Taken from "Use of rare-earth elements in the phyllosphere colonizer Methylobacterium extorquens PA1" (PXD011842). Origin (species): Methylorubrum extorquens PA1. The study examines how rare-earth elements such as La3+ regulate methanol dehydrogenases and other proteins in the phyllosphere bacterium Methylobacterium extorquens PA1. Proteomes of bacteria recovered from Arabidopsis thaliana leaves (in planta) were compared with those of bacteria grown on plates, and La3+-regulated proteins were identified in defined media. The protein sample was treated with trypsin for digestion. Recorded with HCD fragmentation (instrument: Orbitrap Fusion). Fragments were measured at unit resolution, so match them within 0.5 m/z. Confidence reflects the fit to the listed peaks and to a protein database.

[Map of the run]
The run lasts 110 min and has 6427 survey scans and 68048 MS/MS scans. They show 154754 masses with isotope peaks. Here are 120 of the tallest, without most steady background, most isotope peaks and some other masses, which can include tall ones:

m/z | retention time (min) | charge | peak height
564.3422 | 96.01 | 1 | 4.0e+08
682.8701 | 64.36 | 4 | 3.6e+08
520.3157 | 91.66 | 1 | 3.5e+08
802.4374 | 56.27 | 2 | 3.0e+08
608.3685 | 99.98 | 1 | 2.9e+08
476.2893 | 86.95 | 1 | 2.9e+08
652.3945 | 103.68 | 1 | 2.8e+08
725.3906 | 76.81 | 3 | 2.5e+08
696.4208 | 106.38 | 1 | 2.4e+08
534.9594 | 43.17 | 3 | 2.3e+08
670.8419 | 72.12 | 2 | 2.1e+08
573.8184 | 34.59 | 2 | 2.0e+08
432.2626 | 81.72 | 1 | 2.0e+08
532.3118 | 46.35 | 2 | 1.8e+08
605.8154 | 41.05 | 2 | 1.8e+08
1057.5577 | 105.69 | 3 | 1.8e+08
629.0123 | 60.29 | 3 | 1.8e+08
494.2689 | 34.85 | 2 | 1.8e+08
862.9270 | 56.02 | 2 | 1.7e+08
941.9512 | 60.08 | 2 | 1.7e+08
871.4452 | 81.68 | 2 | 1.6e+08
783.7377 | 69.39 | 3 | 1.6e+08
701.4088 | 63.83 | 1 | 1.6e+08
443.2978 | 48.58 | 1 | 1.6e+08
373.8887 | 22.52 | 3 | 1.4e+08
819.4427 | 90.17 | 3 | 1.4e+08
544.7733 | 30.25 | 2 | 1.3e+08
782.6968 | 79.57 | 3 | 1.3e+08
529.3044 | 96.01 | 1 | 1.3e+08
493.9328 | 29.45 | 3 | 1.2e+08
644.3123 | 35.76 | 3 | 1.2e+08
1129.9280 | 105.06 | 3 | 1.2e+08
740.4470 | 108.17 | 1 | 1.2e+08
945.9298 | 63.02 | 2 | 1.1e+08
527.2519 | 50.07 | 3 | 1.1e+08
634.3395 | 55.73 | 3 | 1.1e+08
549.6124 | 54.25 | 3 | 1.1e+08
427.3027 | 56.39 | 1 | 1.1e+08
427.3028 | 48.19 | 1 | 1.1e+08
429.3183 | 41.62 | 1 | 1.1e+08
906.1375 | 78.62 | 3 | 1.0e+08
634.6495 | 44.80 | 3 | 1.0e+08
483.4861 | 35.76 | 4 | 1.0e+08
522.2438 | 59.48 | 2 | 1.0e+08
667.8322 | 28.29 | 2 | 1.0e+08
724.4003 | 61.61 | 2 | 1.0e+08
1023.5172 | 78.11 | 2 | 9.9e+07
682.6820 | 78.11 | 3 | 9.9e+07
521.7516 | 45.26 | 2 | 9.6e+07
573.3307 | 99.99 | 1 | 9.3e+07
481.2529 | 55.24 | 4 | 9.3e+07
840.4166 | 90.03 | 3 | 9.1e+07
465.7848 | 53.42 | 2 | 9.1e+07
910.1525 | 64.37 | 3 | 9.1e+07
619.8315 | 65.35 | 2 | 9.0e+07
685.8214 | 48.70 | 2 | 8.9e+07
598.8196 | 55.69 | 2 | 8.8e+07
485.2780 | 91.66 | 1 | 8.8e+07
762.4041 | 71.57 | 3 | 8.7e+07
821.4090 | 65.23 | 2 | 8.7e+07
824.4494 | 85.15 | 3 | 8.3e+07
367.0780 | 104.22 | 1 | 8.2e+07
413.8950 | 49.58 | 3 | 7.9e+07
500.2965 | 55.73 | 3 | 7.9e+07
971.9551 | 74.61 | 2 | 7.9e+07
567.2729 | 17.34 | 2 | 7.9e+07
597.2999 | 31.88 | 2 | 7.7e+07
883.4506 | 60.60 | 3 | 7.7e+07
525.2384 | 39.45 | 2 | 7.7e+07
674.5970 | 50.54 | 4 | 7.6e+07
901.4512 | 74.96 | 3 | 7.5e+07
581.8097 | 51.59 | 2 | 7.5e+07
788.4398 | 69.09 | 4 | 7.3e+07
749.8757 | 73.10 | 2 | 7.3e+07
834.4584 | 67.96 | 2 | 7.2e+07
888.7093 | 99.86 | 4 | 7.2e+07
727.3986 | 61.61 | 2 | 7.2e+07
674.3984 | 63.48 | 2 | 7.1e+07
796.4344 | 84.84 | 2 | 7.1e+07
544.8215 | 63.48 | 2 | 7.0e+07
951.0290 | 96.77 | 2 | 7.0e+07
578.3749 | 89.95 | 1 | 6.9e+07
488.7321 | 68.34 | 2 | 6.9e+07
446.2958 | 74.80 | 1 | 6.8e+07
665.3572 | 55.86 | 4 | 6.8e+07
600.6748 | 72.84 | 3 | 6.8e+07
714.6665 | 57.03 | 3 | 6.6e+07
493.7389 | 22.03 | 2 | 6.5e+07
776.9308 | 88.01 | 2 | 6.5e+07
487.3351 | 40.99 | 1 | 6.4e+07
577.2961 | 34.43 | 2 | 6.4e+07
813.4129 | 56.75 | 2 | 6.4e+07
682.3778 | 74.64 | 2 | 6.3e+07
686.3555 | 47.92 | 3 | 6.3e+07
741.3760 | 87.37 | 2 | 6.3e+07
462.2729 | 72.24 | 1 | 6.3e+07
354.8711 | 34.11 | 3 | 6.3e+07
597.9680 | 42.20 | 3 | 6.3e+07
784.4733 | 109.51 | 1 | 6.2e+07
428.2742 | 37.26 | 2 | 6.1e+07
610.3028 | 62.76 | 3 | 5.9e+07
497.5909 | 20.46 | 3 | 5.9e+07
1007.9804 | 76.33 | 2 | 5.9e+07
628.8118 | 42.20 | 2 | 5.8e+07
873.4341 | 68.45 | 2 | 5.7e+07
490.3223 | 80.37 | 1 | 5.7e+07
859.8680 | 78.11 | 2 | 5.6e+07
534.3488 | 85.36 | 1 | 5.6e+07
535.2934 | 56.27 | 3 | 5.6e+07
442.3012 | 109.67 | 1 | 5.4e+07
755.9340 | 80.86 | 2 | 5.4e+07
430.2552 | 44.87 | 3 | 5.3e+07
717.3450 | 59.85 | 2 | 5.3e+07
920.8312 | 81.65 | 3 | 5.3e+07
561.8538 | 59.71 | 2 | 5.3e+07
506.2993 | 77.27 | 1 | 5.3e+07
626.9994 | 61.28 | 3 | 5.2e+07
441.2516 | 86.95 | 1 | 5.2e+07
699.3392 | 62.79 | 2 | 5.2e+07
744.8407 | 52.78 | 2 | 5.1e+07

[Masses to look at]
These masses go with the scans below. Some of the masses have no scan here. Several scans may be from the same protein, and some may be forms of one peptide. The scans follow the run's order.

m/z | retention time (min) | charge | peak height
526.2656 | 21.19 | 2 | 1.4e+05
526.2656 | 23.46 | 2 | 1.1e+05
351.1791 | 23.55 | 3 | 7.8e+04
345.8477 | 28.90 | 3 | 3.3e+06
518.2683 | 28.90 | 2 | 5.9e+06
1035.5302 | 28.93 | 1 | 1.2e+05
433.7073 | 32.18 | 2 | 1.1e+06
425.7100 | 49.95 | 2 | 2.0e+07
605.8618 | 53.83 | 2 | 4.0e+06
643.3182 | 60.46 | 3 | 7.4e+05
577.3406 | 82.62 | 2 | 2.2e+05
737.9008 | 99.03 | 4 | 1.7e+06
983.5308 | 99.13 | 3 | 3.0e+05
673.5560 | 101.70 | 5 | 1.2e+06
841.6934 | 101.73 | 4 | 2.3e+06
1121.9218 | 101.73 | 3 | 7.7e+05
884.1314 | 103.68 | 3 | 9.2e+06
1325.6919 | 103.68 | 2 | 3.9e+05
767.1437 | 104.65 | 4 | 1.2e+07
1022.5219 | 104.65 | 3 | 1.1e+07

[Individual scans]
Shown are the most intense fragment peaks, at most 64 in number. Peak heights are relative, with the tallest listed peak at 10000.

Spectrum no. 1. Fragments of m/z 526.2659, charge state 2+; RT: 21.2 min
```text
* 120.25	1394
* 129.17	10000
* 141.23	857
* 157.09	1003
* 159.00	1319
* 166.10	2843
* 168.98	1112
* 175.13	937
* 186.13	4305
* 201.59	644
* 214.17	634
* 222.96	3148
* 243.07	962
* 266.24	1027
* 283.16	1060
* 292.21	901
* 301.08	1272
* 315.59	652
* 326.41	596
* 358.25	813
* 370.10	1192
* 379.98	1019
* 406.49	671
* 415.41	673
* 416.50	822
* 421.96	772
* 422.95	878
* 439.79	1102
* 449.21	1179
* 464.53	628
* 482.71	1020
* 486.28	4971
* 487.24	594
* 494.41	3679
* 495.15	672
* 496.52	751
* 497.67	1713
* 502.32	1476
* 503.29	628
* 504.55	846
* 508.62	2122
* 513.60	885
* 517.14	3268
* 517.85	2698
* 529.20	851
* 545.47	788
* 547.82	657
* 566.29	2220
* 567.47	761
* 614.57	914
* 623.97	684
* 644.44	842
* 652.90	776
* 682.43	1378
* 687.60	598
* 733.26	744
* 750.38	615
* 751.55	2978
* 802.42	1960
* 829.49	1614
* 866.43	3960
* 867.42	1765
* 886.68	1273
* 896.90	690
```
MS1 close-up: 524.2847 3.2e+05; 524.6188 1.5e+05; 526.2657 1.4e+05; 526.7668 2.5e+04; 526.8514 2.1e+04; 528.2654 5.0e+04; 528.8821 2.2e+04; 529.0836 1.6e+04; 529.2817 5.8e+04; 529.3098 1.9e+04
Rank 1: GKDGKPVFGM(+15.99), 0.99
Annotated peaks: 166.10 -> y1, 222.96 -> y2, 370.10 -> y3, 566.29 -> y5, 751.55 -> y7, 866.43 -> y8, 186.13 -> b2, 301.08 -> b3, 358.25 -> b4, 486.28 -> b5, 292.21 -> b6 2+, 682.43 -> b7, 829.49 -> b8, 283.16 -> b3-H2O, 517.14 -> precursor-H2O 2+, 120.25 -> immonium F, 487.24 -> b5 isotope, 567.47 -> y5 isotope, 867.42 -> y8 isotope

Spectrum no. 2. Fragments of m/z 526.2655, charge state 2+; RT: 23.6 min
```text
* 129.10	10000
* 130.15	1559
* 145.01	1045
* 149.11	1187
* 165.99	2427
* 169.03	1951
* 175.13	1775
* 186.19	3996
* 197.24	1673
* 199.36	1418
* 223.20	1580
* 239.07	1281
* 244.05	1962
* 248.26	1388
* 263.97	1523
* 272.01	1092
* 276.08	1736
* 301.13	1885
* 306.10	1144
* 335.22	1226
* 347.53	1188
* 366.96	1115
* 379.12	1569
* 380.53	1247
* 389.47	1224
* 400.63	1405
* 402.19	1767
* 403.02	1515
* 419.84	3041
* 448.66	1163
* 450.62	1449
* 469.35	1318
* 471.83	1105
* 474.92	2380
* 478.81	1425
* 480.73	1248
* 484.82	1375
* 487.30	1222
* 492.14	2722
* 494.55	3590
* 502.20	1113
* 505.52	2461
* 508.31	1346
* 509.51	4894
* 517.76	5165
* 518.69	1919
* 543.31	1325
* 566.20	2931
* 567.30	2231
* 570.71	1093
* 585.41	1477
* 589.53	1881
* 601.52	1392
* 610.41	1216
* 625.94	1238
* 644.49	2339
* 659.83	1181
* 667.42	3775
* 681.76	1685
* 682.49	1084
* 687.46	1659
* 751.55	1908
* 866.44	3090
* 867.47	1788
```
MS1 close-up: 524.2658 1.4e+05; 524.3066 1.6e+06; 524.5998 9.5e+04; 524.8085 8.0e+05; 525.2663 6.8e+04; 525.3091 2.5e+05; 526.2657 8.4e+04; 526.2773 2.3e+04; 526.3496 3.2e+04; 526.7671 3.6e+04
Same precursor as scan 1, but 2 min later. Shared peaks include scan 1's b2, b3, b7, y1, y2, y5, y7 and y8.
Rank 1: GKDGKPVFGM(+15.99), 0.99
Annotated peaks: 165.99 -> y1, 223.20 -> y2, 566.20 -> y5, 751.55 -> y7, 866.44 -> y8, 186.19 -> b2, 301.13 -> b3, 682.49 -> b7, 169.03 -> b2-NH3, 469.35 -> y4 or b5-NH3, 867.47 -> y8 isotope

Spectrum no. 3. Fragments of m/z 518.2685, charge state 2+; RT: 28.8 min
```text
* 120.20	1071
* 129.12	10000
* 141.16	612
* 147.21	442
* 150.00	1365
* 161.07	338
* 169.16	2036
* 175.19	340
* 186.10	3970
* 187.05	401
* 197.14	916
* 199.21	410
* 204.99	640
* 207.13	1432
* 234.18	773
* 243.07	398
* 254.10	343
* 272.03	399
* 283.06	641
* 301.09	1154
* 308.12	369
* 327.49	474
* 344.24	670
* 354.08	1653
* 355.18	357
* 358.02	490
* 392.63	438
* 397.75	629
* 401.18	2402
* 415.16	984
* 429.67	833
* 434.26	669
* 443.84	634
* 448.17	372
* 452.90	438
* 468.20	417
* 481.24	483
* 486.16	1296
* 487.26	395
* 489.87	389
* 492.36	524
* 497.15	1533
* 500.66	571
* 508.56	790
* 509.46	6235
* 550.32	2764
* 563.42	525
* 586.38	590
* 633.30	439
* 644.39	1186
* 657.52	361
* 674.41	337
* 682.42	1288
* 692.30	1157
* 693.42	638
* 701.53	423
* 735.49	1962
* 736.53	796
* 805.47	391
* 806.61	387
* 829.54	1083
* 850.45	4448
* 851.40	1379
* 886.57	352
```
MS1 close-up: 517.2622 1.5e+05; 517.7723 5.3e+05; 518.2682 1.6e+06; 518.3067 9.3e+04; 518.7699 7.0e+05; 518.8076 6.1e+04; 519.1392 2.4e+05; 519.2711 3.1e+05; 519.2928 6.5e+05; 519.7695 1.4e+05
Compared with scan 2, the neutral mass is about 15.99 Da lighter. Shared peaks include scan 2's b2, b3 and b7. Shifted by that mass: scan 2's y1 to 150.00, y2 to 207.13, y5 to 550.32, y7 to 735.49, y8 to 850.45.
Rank 1: GKDGKPVFGM, 0.99
Annotated peaks: 150.00 -> y1, 207.13 -> y2, 354.08 -> y3, 550.32 -> y5, 735.49 -> y7, 850.45 -> y8, 186.10 -> b2, 301.09 -> b3, 486.16 -> b5, 682.42 -> b7, 829.54 -> b8, 886.57 -> b9, 169.16 -> b2-NH3, 468.20 -> b5-H2O, 509.46 -> precursor-H2O 2+, 120.20 -> immonium F, 355.18 -> y3 isotope, 487.26 -> b5 isotope, 736.53 -> y7 isotope, 851.40 -> y8 isotope

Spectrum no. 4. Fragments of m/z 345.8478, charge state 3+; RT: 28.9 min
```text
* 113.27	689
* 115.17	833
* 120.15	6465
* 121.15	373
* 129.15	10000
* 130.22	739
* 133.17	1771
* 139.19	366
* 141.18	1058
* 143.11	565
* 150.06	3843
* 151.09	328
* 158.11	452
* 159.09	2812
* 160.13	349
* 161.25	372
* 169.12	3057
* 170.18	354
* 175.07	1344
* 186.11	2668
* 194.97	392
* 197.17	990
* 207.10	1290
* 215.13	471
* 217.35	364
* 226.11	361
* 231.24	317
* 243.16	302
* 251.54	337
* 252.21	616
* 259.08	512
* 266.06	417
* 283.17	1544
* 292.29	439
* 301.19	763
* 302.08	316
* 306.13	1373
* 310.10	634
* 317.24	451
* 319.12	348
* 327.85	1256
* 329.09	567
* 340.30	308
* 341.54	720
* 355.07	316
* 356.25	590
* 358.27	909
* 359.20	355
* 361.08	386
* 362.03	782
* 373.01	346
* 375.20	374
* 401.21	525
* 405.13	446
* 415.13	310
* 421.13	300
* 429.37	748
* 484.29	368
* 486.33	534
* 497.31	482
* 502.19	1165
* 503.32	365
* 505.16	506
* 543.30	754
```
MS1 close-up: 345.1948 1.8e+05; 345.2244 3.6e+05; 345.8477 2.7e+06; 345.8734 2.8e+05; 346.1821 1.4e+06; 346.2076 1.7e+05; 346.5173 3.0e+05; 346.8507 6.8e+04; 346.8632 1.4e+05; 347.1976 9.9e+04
The same neutral mass as scan 3, in a different charge state and at about the same time. Recurring here: scan 3's b2, b3, b5, y1 and y2.
Rank 1: GKDGKPVFGM, 0.99
Annotated peaks: 150.06 -> y1, 207.10 -> y2, 186.11 -> b2, 301.19 -> b3, 358.27 -> b4, 486.33 -> b5, 169.12 -> b2-NH3, 158.11 -> a2, 283.17 -> b3-H2O or b6-H2O 2+, 120.15 -> immonium F

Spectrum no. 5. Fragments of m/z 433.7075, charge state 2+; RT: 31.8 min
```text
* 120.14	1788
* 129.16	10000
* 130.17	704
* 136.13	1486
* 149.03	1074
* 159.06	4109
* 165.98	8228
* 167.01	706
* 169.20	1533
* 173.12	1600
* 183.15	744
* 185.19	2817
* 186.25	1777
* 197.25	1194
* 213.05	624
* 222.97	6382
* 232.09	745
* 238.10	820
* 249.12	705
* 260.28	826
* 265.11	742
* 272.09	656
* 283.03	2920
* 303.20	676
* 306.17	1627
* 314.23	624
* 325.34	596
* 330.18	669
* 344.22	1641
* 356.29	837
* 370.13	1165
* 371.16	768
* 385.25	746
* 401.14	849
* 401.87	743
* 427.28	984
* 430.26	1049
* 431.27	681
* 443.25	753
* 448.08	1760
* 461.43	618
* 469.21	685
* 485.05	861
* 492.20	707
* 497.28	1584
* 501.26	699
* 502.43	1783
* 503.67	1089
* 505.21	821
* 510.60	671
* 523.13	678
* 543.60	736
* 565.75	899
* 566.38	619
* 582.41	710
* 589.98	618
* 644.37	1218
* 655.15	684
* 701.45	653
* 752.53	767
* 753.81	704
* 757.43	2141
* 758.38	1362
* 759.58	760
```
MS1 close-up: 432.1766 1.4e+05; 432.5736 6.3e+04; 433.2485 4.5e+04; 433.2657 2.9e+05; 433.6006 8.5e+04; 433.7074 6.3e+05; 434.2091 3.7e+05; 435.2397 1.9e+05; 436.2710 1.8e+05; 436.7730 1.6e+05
Against scan 2, the neutral mass is about 185.12 Da lighter. The peaks in common include scan 2's y1, y2 and y5. Moved by the same mass: scan 2's b7 to 497.28 (b5 here).
Rank 1: DGKPVFGM(+15.99), 0.99
Annotated peaks: 165.98 -> y1, 222.97 -> y2, 370.13 -> y3, 566.38 -> y5, 173.12 -> b2, 497.28 -> b5, 644.37 -> b6, 701.45 -> b7, 283.03 -> b3-H2O, 120.14 -> immonium F

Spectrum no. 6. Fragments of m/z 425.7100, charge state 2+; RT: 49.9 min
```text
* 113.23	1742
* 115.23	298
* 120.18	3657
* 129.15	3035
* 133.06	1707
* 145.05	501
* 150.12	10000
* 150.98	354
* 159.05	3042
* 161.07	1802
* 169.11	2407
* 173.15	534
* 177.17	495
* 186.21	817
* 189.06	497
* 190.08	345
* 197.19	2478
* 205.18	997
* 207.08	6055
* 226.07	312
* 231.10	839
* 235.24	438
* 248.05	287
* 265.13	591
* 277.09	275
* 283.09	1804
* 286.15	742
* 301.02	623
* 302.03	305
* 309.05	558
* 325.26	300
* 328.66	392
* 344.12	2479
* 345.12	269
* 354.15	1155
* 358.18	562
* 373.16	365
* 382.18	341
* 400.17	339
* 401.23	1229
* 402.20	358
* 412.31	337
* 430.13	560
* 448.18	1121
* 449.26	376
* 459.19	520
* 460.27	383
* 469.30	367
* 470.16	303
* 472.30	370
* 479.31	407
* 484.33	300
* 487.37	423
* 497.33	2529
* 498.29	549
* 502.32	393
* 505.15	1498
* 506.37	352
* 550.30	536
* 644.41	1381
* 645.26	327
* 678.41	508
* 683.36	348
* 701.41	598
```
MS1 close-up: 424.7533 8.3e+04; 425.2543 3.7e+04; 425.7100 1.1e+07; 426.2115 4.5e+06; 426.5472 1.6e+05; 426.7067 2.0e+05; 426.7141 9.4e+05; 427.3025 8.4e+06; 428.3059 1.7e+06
Compared with scan 5, this peptide measures about 16.00 Da lighter. Recurring here: scan 5's b2, b5, b6 and b7. Moved by the same mass: that scan's y1 to 150.12, y2 to 207.08, y3 to 354.15, y5 to 550.30.
Rank 1: DGKPVFGM, 0.99
Annotated peaks: 150.12 -> y1, 207.08 -> y2, 354.15 -> y3, 550.30 -> y5, 678.41 -> y6, 173.15 -> b2, 497.33 -> b5, 644.41 -> b6, 701.41 -> b7, 133.06 -> y1-NH3, 283.09 -> b3-H2O, 479.31 -> b5-H2O, 683.36 -> b7-H2O, 145.05 -> a2, 469.30 -> a5, 120.18 -> immonium F, 498.29 -> b5 isotope, 645.26 -> b6 isotope

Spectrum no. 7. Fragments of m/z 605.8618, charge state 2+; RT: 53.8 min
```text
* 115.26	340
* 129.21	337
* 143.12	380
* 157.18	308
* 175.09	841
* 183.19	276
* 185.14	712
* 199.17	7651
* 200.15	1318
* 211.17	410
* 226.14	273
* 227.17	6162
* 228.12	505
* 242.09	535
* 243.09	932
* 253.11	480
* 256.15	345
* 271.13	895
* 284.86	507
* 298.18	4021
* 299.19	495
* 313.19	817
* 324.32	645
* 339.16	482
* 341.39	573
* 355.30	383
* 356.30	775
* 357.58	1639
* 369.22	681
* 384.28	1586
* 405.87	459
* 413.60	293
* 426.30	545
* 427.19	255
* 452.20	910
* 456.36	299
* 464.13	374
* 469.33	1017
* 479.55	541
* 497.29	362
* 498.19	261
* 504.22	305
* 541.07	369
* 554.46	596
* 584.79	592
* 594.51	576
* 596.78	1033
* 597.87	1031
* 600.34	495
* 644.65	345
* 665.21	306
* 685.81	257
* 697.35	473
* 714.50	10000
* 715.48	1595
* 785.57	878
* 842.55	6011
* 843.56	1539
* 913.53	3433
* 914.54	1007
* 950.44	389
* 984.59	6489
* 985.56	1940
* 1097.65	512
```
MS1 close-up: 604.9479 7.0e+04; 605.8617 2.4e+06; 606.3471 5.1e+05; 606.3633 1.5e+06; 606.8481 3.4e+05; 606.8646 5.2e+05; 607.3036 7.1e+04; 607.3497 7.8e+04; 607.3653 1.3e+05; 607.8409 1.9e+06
Rank 1: LLAAGAPLTVER, 0.99
Annotated peaks: 175.09 -> y1, 504.22 -> y4, 714.50 -> y6, 357.58 -> y6 2+, 785.57 -> y7, 842.55 -> y8, 913.53 -> y9, 984.59 -> y10, 1097.65 -> y11, 227.17 -> b2, 298.18 -> b3, 369.22 -> b4, 426.30 -> b5, 497.29 -> b6, 594.51 -> b7, 157.18 -> y1-H2O, 600.34 -> y5-NH3, 697.35 -> y6-NH3, 384.28 -> y7-H2O 2+, 199.17 -> a2, 341.39 -> a4, 469.33 -> a6, 596.78 -> precursor-H2O 2+, 715.48 -> y6 isotope, 843.56 -> y8 isotope, 914.54 -> y9 isotope, 985.56 -> y10 isotope

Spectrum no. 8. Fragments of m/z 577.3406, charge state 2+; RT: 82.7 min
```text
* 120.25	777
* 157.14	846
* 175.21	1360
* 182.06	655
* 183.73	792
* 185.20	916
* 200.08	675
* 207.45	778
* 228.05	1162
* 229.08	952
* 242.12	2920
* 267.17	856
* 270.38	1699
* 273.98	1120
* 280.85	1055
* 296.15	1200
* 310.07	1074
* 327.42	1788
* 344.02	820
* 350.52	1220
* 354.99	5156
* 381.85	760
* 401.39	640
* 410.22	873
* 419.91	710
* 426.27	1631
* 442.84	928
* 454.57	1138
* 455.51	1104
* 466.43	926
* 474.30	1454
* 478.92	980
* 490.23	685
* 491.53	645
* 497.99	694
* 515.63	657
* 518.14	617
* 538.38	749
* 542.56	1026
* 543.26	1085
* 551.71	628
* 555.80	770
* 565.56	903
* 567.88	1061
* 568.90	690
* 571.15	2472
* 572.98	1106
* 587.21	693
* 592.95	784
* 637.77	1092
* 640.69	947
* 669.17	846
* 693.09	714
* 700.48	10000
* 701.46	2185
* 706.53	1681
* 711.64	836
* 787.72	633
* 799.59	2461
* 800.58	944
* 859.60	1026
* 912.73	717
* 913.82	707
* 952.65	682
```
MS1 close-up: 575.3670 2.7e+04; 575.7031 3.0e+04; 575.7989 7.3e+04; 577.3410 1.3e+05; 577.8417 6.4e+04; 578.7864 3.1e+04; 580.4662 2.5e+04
Rank 1: GALLVPEWLR, 0.99
Annotated peaks: 175.21 -> y1, 474.30 -> y3, 700.48 -> y5, 799.59 -> y6, 912.73 -> y7, 242.12 -> b3, 354.99 -> b4, 454.57 -> b5, 157.14 -> y1-H2O, 327.42 -> a4, 701.46 -> y5 isotope, 800.58 -> y6 isotope

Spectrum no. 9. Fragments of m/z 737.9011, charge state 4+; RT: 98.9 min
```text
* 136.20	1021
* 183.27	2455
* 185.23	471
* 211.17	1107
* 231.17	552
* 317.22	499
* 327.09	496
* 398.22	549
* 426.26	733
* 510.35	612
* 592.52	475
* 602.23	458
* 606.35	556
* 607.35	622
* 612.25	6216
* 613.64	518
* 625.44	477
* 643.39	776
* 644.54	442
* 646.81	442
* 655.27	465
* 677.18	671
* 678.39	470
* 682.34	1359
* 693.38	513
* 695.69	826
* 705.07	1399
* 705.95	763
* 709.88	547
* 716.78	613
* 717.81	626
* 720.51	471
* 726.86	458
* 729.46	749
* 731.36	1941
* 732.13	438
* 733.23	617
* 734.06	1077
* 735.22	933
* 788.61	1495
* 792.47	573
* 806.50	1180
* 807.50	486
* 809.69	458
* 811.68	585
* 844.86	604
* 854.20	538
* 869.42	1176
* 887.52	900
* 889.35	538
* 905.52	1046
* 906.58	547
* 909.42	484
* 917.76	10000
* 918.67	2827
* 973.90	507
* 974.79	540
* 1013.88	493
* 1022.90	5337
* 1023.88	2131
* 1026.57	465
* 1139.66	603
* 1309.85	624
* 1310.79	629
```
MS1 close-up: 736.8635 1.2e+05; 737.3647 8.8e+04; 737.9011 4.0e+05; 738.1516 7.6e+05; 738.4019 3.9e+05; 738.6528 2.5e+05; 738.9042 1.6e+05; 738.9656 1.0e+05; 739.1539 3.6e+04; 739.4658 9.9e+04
Rank 1: LATELDYVPLPDNVVGLIHEEWKGIK, 0.99
Annotated peaks: 317.22 -> y3, 1026.57 -> y8, 1139.66 -> y9, 705.07 -> y12 2+, 869.42 -> y15 2+, 917.76 -> y16 2+, 612.25 -> y16 3+, 1022.90 -> y18 2+, 682.34 -> y18 3+, 185.23 -> b2, 643.39 -> b6, 806.50 -> b7, 510.35 -> b5-H2O, 625.44 -> b6-H2O, 788.61 -> b7-H2O, 887.52 -> b8-H2O, 905.52 -> b8 or b17 2+, 136.20 -> immonium Y, 807.50 -> b7 isotope

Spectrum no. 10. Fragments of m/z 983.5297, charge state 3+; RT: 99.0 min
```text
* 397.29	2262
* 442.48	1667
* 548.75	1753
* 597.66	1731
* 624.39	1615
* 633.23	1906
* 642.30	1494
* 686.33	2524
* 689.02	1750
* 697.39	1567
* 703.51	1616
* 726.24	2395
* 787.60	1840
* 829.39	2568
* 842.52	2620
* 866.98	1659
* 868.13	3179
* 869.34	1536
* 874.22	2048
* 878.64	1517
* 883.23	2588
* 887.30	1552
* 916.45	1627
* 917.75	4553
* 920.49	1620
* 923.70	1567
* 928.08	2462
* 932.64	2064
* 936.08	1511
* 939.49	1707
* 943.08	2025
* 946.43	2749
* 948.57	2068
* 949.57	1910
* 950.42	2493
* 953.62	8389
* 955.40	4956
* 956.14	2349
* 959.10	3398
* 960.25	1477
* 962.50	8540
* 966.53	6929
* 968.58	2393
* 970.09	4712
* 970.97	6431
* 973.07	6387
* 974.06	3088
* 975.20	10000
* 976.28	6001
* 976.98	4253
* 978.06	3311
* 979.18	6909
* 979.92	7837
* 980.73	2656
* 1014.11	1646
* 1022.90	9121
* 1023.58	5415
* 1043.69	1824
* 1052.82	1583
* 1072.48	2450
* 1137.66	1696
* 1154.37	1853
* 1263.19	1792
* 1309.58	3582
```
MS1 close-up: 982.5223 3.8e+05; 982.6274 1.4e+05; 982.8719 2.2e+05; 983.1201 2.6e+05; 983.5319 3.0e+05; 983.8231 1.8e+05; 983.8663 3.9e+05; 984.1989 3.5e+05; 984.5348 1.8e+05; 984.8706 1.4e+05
Rank 1: LATELDYVPLPDNVVGLIHEEWKGIK, 0.60
Annotated peaks: 1309.58 -> y11, 917.75 -> y16 2+, 1022.90 -> y18 2+, 1072.48 -> y19 2+, 962.50 -> b18 2+, 397.29 -> b4-H2O

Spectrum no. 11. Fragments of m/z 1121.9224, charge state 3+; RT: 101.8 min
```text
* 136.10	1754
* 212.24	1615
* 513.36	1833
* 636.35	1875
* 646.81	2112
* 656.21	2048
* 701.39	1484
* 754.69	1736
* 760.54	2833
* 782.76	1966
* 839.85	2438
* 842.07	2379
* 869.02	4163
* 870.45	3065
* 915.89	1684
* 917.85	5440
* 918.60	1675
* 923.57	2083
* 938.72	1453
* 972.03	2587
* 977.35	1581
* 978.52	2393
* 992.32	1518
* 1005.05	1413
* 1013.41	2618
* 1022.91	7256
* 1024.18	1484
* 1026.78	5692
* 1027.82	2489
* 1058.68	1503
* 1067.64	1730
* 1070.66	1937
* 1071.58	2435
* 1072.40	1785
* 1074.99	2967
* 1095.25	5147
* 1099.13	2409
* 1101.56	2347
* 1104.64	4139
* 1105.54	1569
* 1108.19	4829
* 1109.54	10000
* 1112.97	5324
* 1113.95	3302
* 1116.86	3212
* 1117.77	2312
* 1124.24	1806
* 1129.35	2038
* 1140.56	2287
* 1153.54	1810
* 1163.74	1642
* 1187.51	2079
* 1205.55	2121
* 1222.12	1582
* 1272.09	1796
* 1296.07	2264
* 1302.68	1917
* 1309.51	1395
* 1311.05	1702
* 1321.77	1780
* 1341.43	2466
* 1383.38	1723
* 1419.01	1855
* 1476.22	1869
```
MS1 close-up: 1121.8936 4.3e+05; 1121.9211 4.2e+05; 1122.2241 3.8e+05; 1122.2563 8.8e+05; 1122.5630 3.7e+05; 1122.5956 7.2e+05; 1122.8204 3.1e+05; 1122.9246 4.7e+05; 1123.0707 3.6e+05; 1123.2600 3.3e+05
Rank 1: N(+0.98)GDKLATELDYVPLPDNVVGLIHEEWKGIK, 0.40
Annotated peaks: 760.54 -> y6, 1026.78 -> y8, 1309.51 -> y11, 754.69 -> y13 2+, 917.85 -> y16 2+, 1022.91 -> y18 2+, 1153.54 -> y20 2+, 701.39 -> b7, 978.52 -> b18 2+, 1112.97 -> b21 2+, 869.02 -> y15 2+ or b24 3+, 1058.68 -> b10 or y28-H2O 3+, 1302.68 -> b24 2+ or b12-H2O, 136.10 -> immonium Y, 1027.82 -> y8 isotope

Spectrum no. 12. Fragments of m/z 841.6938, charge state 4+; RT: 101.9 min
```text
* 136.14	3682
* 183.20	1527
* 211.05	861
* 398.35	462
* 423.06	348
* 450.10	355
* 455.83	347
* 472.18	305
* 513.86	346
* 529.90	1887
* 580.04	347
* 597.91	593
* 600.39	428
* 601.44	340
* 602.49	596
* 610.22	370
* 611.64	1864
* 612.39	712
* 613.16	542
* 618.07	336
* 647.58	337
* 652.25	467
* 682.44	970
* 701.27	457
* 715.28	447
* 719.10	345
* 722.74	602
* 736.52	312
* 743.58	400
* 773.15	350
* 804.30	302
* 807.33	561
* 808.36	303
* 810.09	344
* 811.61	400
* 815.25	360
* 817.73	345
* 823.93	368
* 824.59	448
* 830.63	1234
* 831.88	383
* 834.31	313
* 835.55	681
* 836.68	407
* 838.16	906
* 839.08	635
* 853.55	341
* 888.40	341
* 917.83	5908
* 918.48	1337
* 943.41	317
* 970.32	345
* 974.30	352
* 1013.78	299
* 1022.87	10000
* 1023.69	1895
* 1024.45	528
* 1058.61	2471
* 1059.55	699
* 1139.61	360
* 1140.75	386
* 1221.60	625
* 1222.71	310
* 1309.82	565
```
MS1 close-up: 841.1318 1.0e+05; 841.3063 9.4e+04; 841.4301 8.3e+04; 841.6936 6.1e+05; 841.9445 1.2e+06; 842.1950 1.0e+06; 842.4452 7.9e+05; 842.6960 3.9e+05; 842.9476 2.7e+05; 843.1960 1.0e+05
Compared with scan 9, this peptide measures about 415.17 Da heavier. Shared peaks include that scan's y9, y16 2+, y18 2+ and y18 3+. Moved by the same mass: that scan's b2 to 600.39 (b6 here), b6 to 1058.61 (b10 here), b7 to 1221.60 (b11 here).
Rank 1: N(+0.98)GDKLATELDYVPLPDNVVGLIHEEWKGIK, 0.90
Annotated peaks: 513.86 -> y8 2+, 1139.61 -> y9, 1309.82 -> y11, 917.83 -> y16 2+, 1022.87 -> y18 2+, 682.44 -> y18 3+, 600.39 -> b6, 830.63 -> b8, 943.41 -> b9, 1058.61 -> b10, 529.90 -> b10 2+, 1221.60 -> b11, 611.64 -> b11 2+, 743.58 -> y6-NH3, 136.14 -> immonium Y, 1059.55 -> b10 isotope, 1222.71 -> b11 isotope

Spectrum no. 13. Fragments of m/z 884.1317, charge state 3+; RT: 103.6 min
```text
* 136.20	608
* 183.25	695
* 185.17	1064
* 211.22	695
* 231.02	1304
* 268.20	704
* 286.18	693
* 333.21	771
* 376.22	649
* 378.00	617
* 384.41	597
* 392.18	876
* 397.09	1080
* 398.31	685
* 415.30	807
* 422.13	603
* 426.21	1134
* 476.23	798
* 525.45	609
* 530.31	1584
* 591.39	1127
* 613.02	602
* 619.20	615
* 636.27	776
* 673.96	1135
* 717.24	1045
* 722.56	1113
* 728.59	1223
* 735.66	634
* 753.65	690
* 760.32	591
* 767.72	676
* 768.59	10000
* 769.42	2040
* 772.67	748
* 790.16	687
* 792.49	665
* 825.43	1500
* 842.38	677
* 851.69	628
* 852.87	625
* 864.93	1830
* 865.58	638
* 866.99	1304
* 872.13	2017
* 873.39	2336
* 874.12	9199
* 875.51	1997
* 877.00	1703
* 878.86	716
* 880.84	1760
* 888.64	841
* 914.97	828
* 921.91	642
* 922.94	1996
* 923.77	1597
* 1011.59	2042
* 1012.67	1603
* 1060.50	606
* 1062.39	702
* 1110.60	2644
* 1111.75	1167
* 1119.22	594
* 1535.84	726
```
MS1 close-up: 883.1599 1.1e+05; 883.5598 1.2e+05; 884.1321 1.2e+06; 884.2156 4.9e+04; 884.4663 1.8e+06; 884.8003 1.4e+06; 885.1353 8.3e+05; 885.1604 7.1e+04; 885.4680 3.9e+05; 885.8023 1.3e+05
Against scan 9, the neutral mass is about 298.20 Da lighter. The peaks in common include scan 9's b2. Shifted by that mass, divided by the ion's charge: that scan's y8 to 728.59 (y5 here), y16 2+ to 768.59 (y13 2+ here), y18 2+ to 873.39 (y15 2+ here).
Rank 1: LATELDYVPLPDNVVGLIHEEWK, 0.99
Annotated peaks: 333.21 -> y2, 591.39 -> y4, 728.59 -> y5, 1011.59 -> y8, 1110.60 -> y9, 1535.84 -> y13, 768.59 -> y13 2+, 825.43 -> y14 2+, 873.39 -> y15 2+, 922.94 -> y16 2+, 1062.39 -> y18 2+, 185.17 -> b2, 286.18 -> b3, 415.30 -> b4, 268.20 -> b3-H2O, 864.93 -> y15-H2O 2+ or y15-NH3 2+, 136.20 -> immonium Y, 1012.67 -> y8 isotope, 1111.75 -> y9 isotope

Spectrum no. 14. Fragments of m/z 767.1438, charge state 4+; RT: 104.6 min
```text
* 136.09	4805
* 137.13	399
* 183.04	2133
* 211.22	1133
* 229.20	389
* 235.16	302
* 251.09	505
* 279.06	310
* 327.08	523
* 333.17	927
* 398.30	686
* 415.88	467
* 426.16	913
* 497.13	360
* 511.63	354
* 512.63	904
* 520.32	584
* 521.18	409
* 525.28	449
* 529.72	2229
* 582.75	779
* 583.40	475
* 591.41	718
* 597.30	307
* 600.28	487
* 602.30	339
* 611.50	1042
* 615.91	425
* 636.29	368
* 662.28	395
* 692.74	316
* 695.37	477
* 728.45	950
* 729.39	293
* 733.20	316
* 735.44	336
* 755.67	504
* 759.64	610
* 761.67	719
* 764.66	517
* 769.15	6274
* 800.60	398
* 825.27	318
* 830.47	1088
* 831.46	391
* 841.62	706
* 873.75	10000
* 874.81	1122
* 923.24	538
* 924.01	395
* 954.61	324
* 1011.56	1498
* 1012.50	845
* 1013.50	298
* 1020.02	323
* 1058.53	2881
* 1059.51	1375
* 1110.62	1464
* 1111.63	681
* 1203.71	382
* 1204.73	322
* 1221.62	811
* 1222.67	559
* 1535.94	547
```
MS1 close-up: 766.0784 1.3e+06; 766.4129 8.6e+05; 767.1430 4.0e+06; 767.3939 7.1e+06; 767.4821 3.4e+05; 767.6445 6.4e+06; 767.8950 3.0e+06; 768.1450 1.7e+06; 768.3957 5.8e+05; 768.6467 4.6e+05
Relative to scan 12, this peptide measures about 298.20 Da lighter. Shared peaks include that scan's b6, b8, b10, b10 2+, b11 and b11 2+. Shifted by that mass, divided by the ion's charge: that scan's y9 to 841.62 (y6 here), y11 to 1011.56 (y8 here), y18 2+ to 873.75 (y15 2+ here).
Rank 1: N(+0.98)GDKLATELDYVPLPDNVVGLIHEEWK, 0.90
Annotated peaks: 333.17 -> y2, 591.41 -> y4, 728.45 -> y5, 841.62 -> y6, 954.61 -> y7, 1011.56 -> y8, 1110.62 -> y9, 1535.94 -> y13, 512.63 -> y13 3+, 825.27 -> y14 2+, 873.75 -> y15 2+, 923.24 -> y16 2+, 600.28 -> b6, 830.47 -> b8, 415.88 -> b8 2+, 1058.53 -> b10, 529.72 -> b10 2+, 1221.62 -> b11, 611.50 -> b11 2+, 398.30 -> b4-H2O, 1203.71 -> b11-H2O, 136.09 -> immonium Y, 729.39 -> y5 isotope, 831.46 -> b8 isotope, 1012.50 -> y8 isotope, 1059.51 -> b10 isotope, 1111.63 -> y9 isotope, 1204.73 -> b11-H2O isotope, 1222.67 -> b11 isotope

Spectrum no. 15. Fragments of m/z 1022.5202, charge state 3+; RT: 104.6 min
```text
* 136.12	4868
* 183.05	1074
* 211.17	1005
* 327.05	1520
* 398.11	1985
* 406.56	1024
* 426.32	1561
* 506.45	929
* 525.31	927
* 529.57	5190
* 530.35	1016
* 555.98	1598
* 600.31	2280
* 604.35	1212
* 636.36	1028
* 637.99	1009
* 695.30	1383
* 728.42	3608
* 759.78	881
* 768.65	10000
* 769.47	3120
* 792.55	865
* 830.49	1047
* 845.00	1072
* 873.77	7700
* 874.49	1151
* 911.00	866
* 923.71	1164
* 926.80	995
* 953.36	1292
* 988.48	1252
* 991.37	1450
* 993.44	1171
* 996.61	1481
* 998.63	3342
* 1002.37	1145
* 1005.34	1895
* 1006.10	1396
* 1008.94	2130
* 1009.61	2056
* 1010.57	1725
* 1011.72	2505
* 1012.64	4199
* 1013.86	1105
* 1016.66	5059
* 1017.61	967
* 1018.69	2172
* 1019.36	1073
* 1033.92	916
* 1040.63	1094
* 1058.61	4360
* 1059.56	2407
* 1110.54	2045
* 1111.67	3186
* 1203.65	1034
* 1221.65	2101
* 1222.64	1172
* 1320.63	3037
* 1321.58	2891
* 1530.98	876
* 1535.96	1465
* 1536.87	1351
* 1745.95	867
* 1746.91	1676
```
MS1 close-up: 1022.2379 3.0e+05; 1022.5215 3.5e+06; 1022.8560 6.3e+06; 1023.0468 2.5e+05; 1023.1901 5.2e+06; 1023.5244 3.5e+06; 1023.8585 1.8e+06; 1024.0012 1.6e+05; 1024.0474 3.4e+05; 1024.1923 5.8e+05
Same neutral mass as scan 14, in a different charge state and at about the same time. The peaks in common include scan 14's b8, b10, b11, y5, y8, y9, y13 and y15 2+.
Rank 1: N(+0.98)GDKLATELDYVPLPDNVVGLIHEEWK, 0.85
Annotated peaks: 728.42 -> y5, 1011.72 -> y8, 506.45 -> y8 2+, 1110.54 -> y9, 555.98 -> y9 2+, 1535.96 -> y13, 768.65 -> y13 2+, 1745.95 -> y15, 873.77 -> y15 2+, 600.31 -> b6, 830.49 -> b8, 1058.61 -> b10, 1221.65 -> b11, 1320.63 -> b12, 1530.98 -> b14, 398.11 -> b4-H2O, 1040.63 -> b10-H2O, 1203.65 -> b11-H2O, 1019.36 -> b19-H2O 2+, 529.57 -> b5 or b10 2+, 1016.66 -> precursor-H2O 3+, 136.12 -> immonium Y, 1059.56 -> b10 isotope, 1222.64 -> b11 isotope, 1321.58 -> b12 isotope, 1536.87 -> y13 isotope

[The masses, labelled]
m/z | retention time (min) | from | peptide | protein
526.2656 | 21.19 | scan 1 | GKDGKPVFGM(+15.99) | Phosphate-binding protein PstS (B7KV03)
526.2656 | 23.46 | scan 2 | GKDGKPVFGM(+15.99) | Phosphate-binding protein PstS (B7KV03)
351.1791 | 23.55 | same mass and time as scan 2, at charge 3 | GKDGKPVFGM(+15.99) | Phosphate-binding protein PstS (B7KV03)
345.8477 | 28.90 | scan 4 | GKDGKPVFGM | Phosphate-binding protein PstS (B7KV03)
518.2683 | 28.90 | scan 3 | GKDGKPVFGM | Phosphate-binding protein PstS (B7KV03)
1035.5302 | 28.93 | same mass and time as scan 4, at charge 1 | GKDGKPVFGM | Phosphate-binding protein PstS (B7KV03)
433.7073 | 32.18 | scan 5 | DGKPVFGM(+15.99) | Phosphate-binding protein PstS (B7KV03)
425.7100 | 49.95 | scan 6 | DGKPVFGM | Phosphate-binding protein PstS (B7KV03)
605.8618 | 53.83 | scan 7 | LLAAGAPLTVER | rpoZ
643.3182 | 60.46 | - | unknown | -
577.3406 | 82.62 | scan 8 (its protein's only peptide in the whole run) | GALLVPEWLR | SDR family NAD(P)-dependent oxidoreductase (A0AAX3WA67) (rests on one peptide)
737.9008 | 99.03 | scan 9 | LATELDYVPLPDNVVGLIHEEWKGIK | Phosphate-binding protein PstS (B7KV03)
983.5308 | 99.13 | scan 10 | LATELDYVPLPDNVVGLIHEEWKGIK (uncertain) | Phosphate-binding protein PstS (B7KV03), if the peptide is right
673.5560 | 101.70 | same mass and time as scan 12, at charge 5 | N(+0.98)GDKLATELDYVPLPDNVVGLIHEEWKGIK | Phosphate-binding protein PstS (B7KV03)
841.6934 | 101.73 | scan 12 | N(+0.98)GDKLATELDYVPLPDNVVGLIHEEWKGIK | Phosphate-binding protein PstS (B7KV03)
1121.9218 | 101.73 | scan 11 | N(+0.98)GDKLATELDYVPLPDNVVGLIHEEWKGIK (only a guess) | Phosphate-binding protein PstS (B7KV03), if the peptide is right
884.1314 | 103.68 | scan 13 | LATELDYVPLPDNVVGLIHEEWK | Phosphate-binding protein PstS (B7KV03)
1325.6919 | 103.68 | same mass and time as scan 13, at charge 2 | LATELDYVPLPDNVVGLIHEEWK | Phosphate-binding protein PstS (B7KV03)
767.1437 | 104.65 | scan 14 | N(+0.98)GDKLATELDYVPLPDNVVGLIHEEWK | Phosphate-binding protein PstS (B7KV03)
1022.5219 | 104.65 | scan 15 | N(+0.98)GDKLATELDYVPLPDNVVGLIHEEWK | Phosphate-binding protein PstS (B7KV03)

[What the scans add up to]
- Scans 1, 2, 3, 4, 5, 6, 9, 12, 13, 14 and 15: 6 peptides of Phosphate-binding protein PstS (Mchl_5180, B7KV03, Methylorubrum extorquens). These scans cover residues 307-346 of its 346 residues. Scans 10 and 11 may belong here too.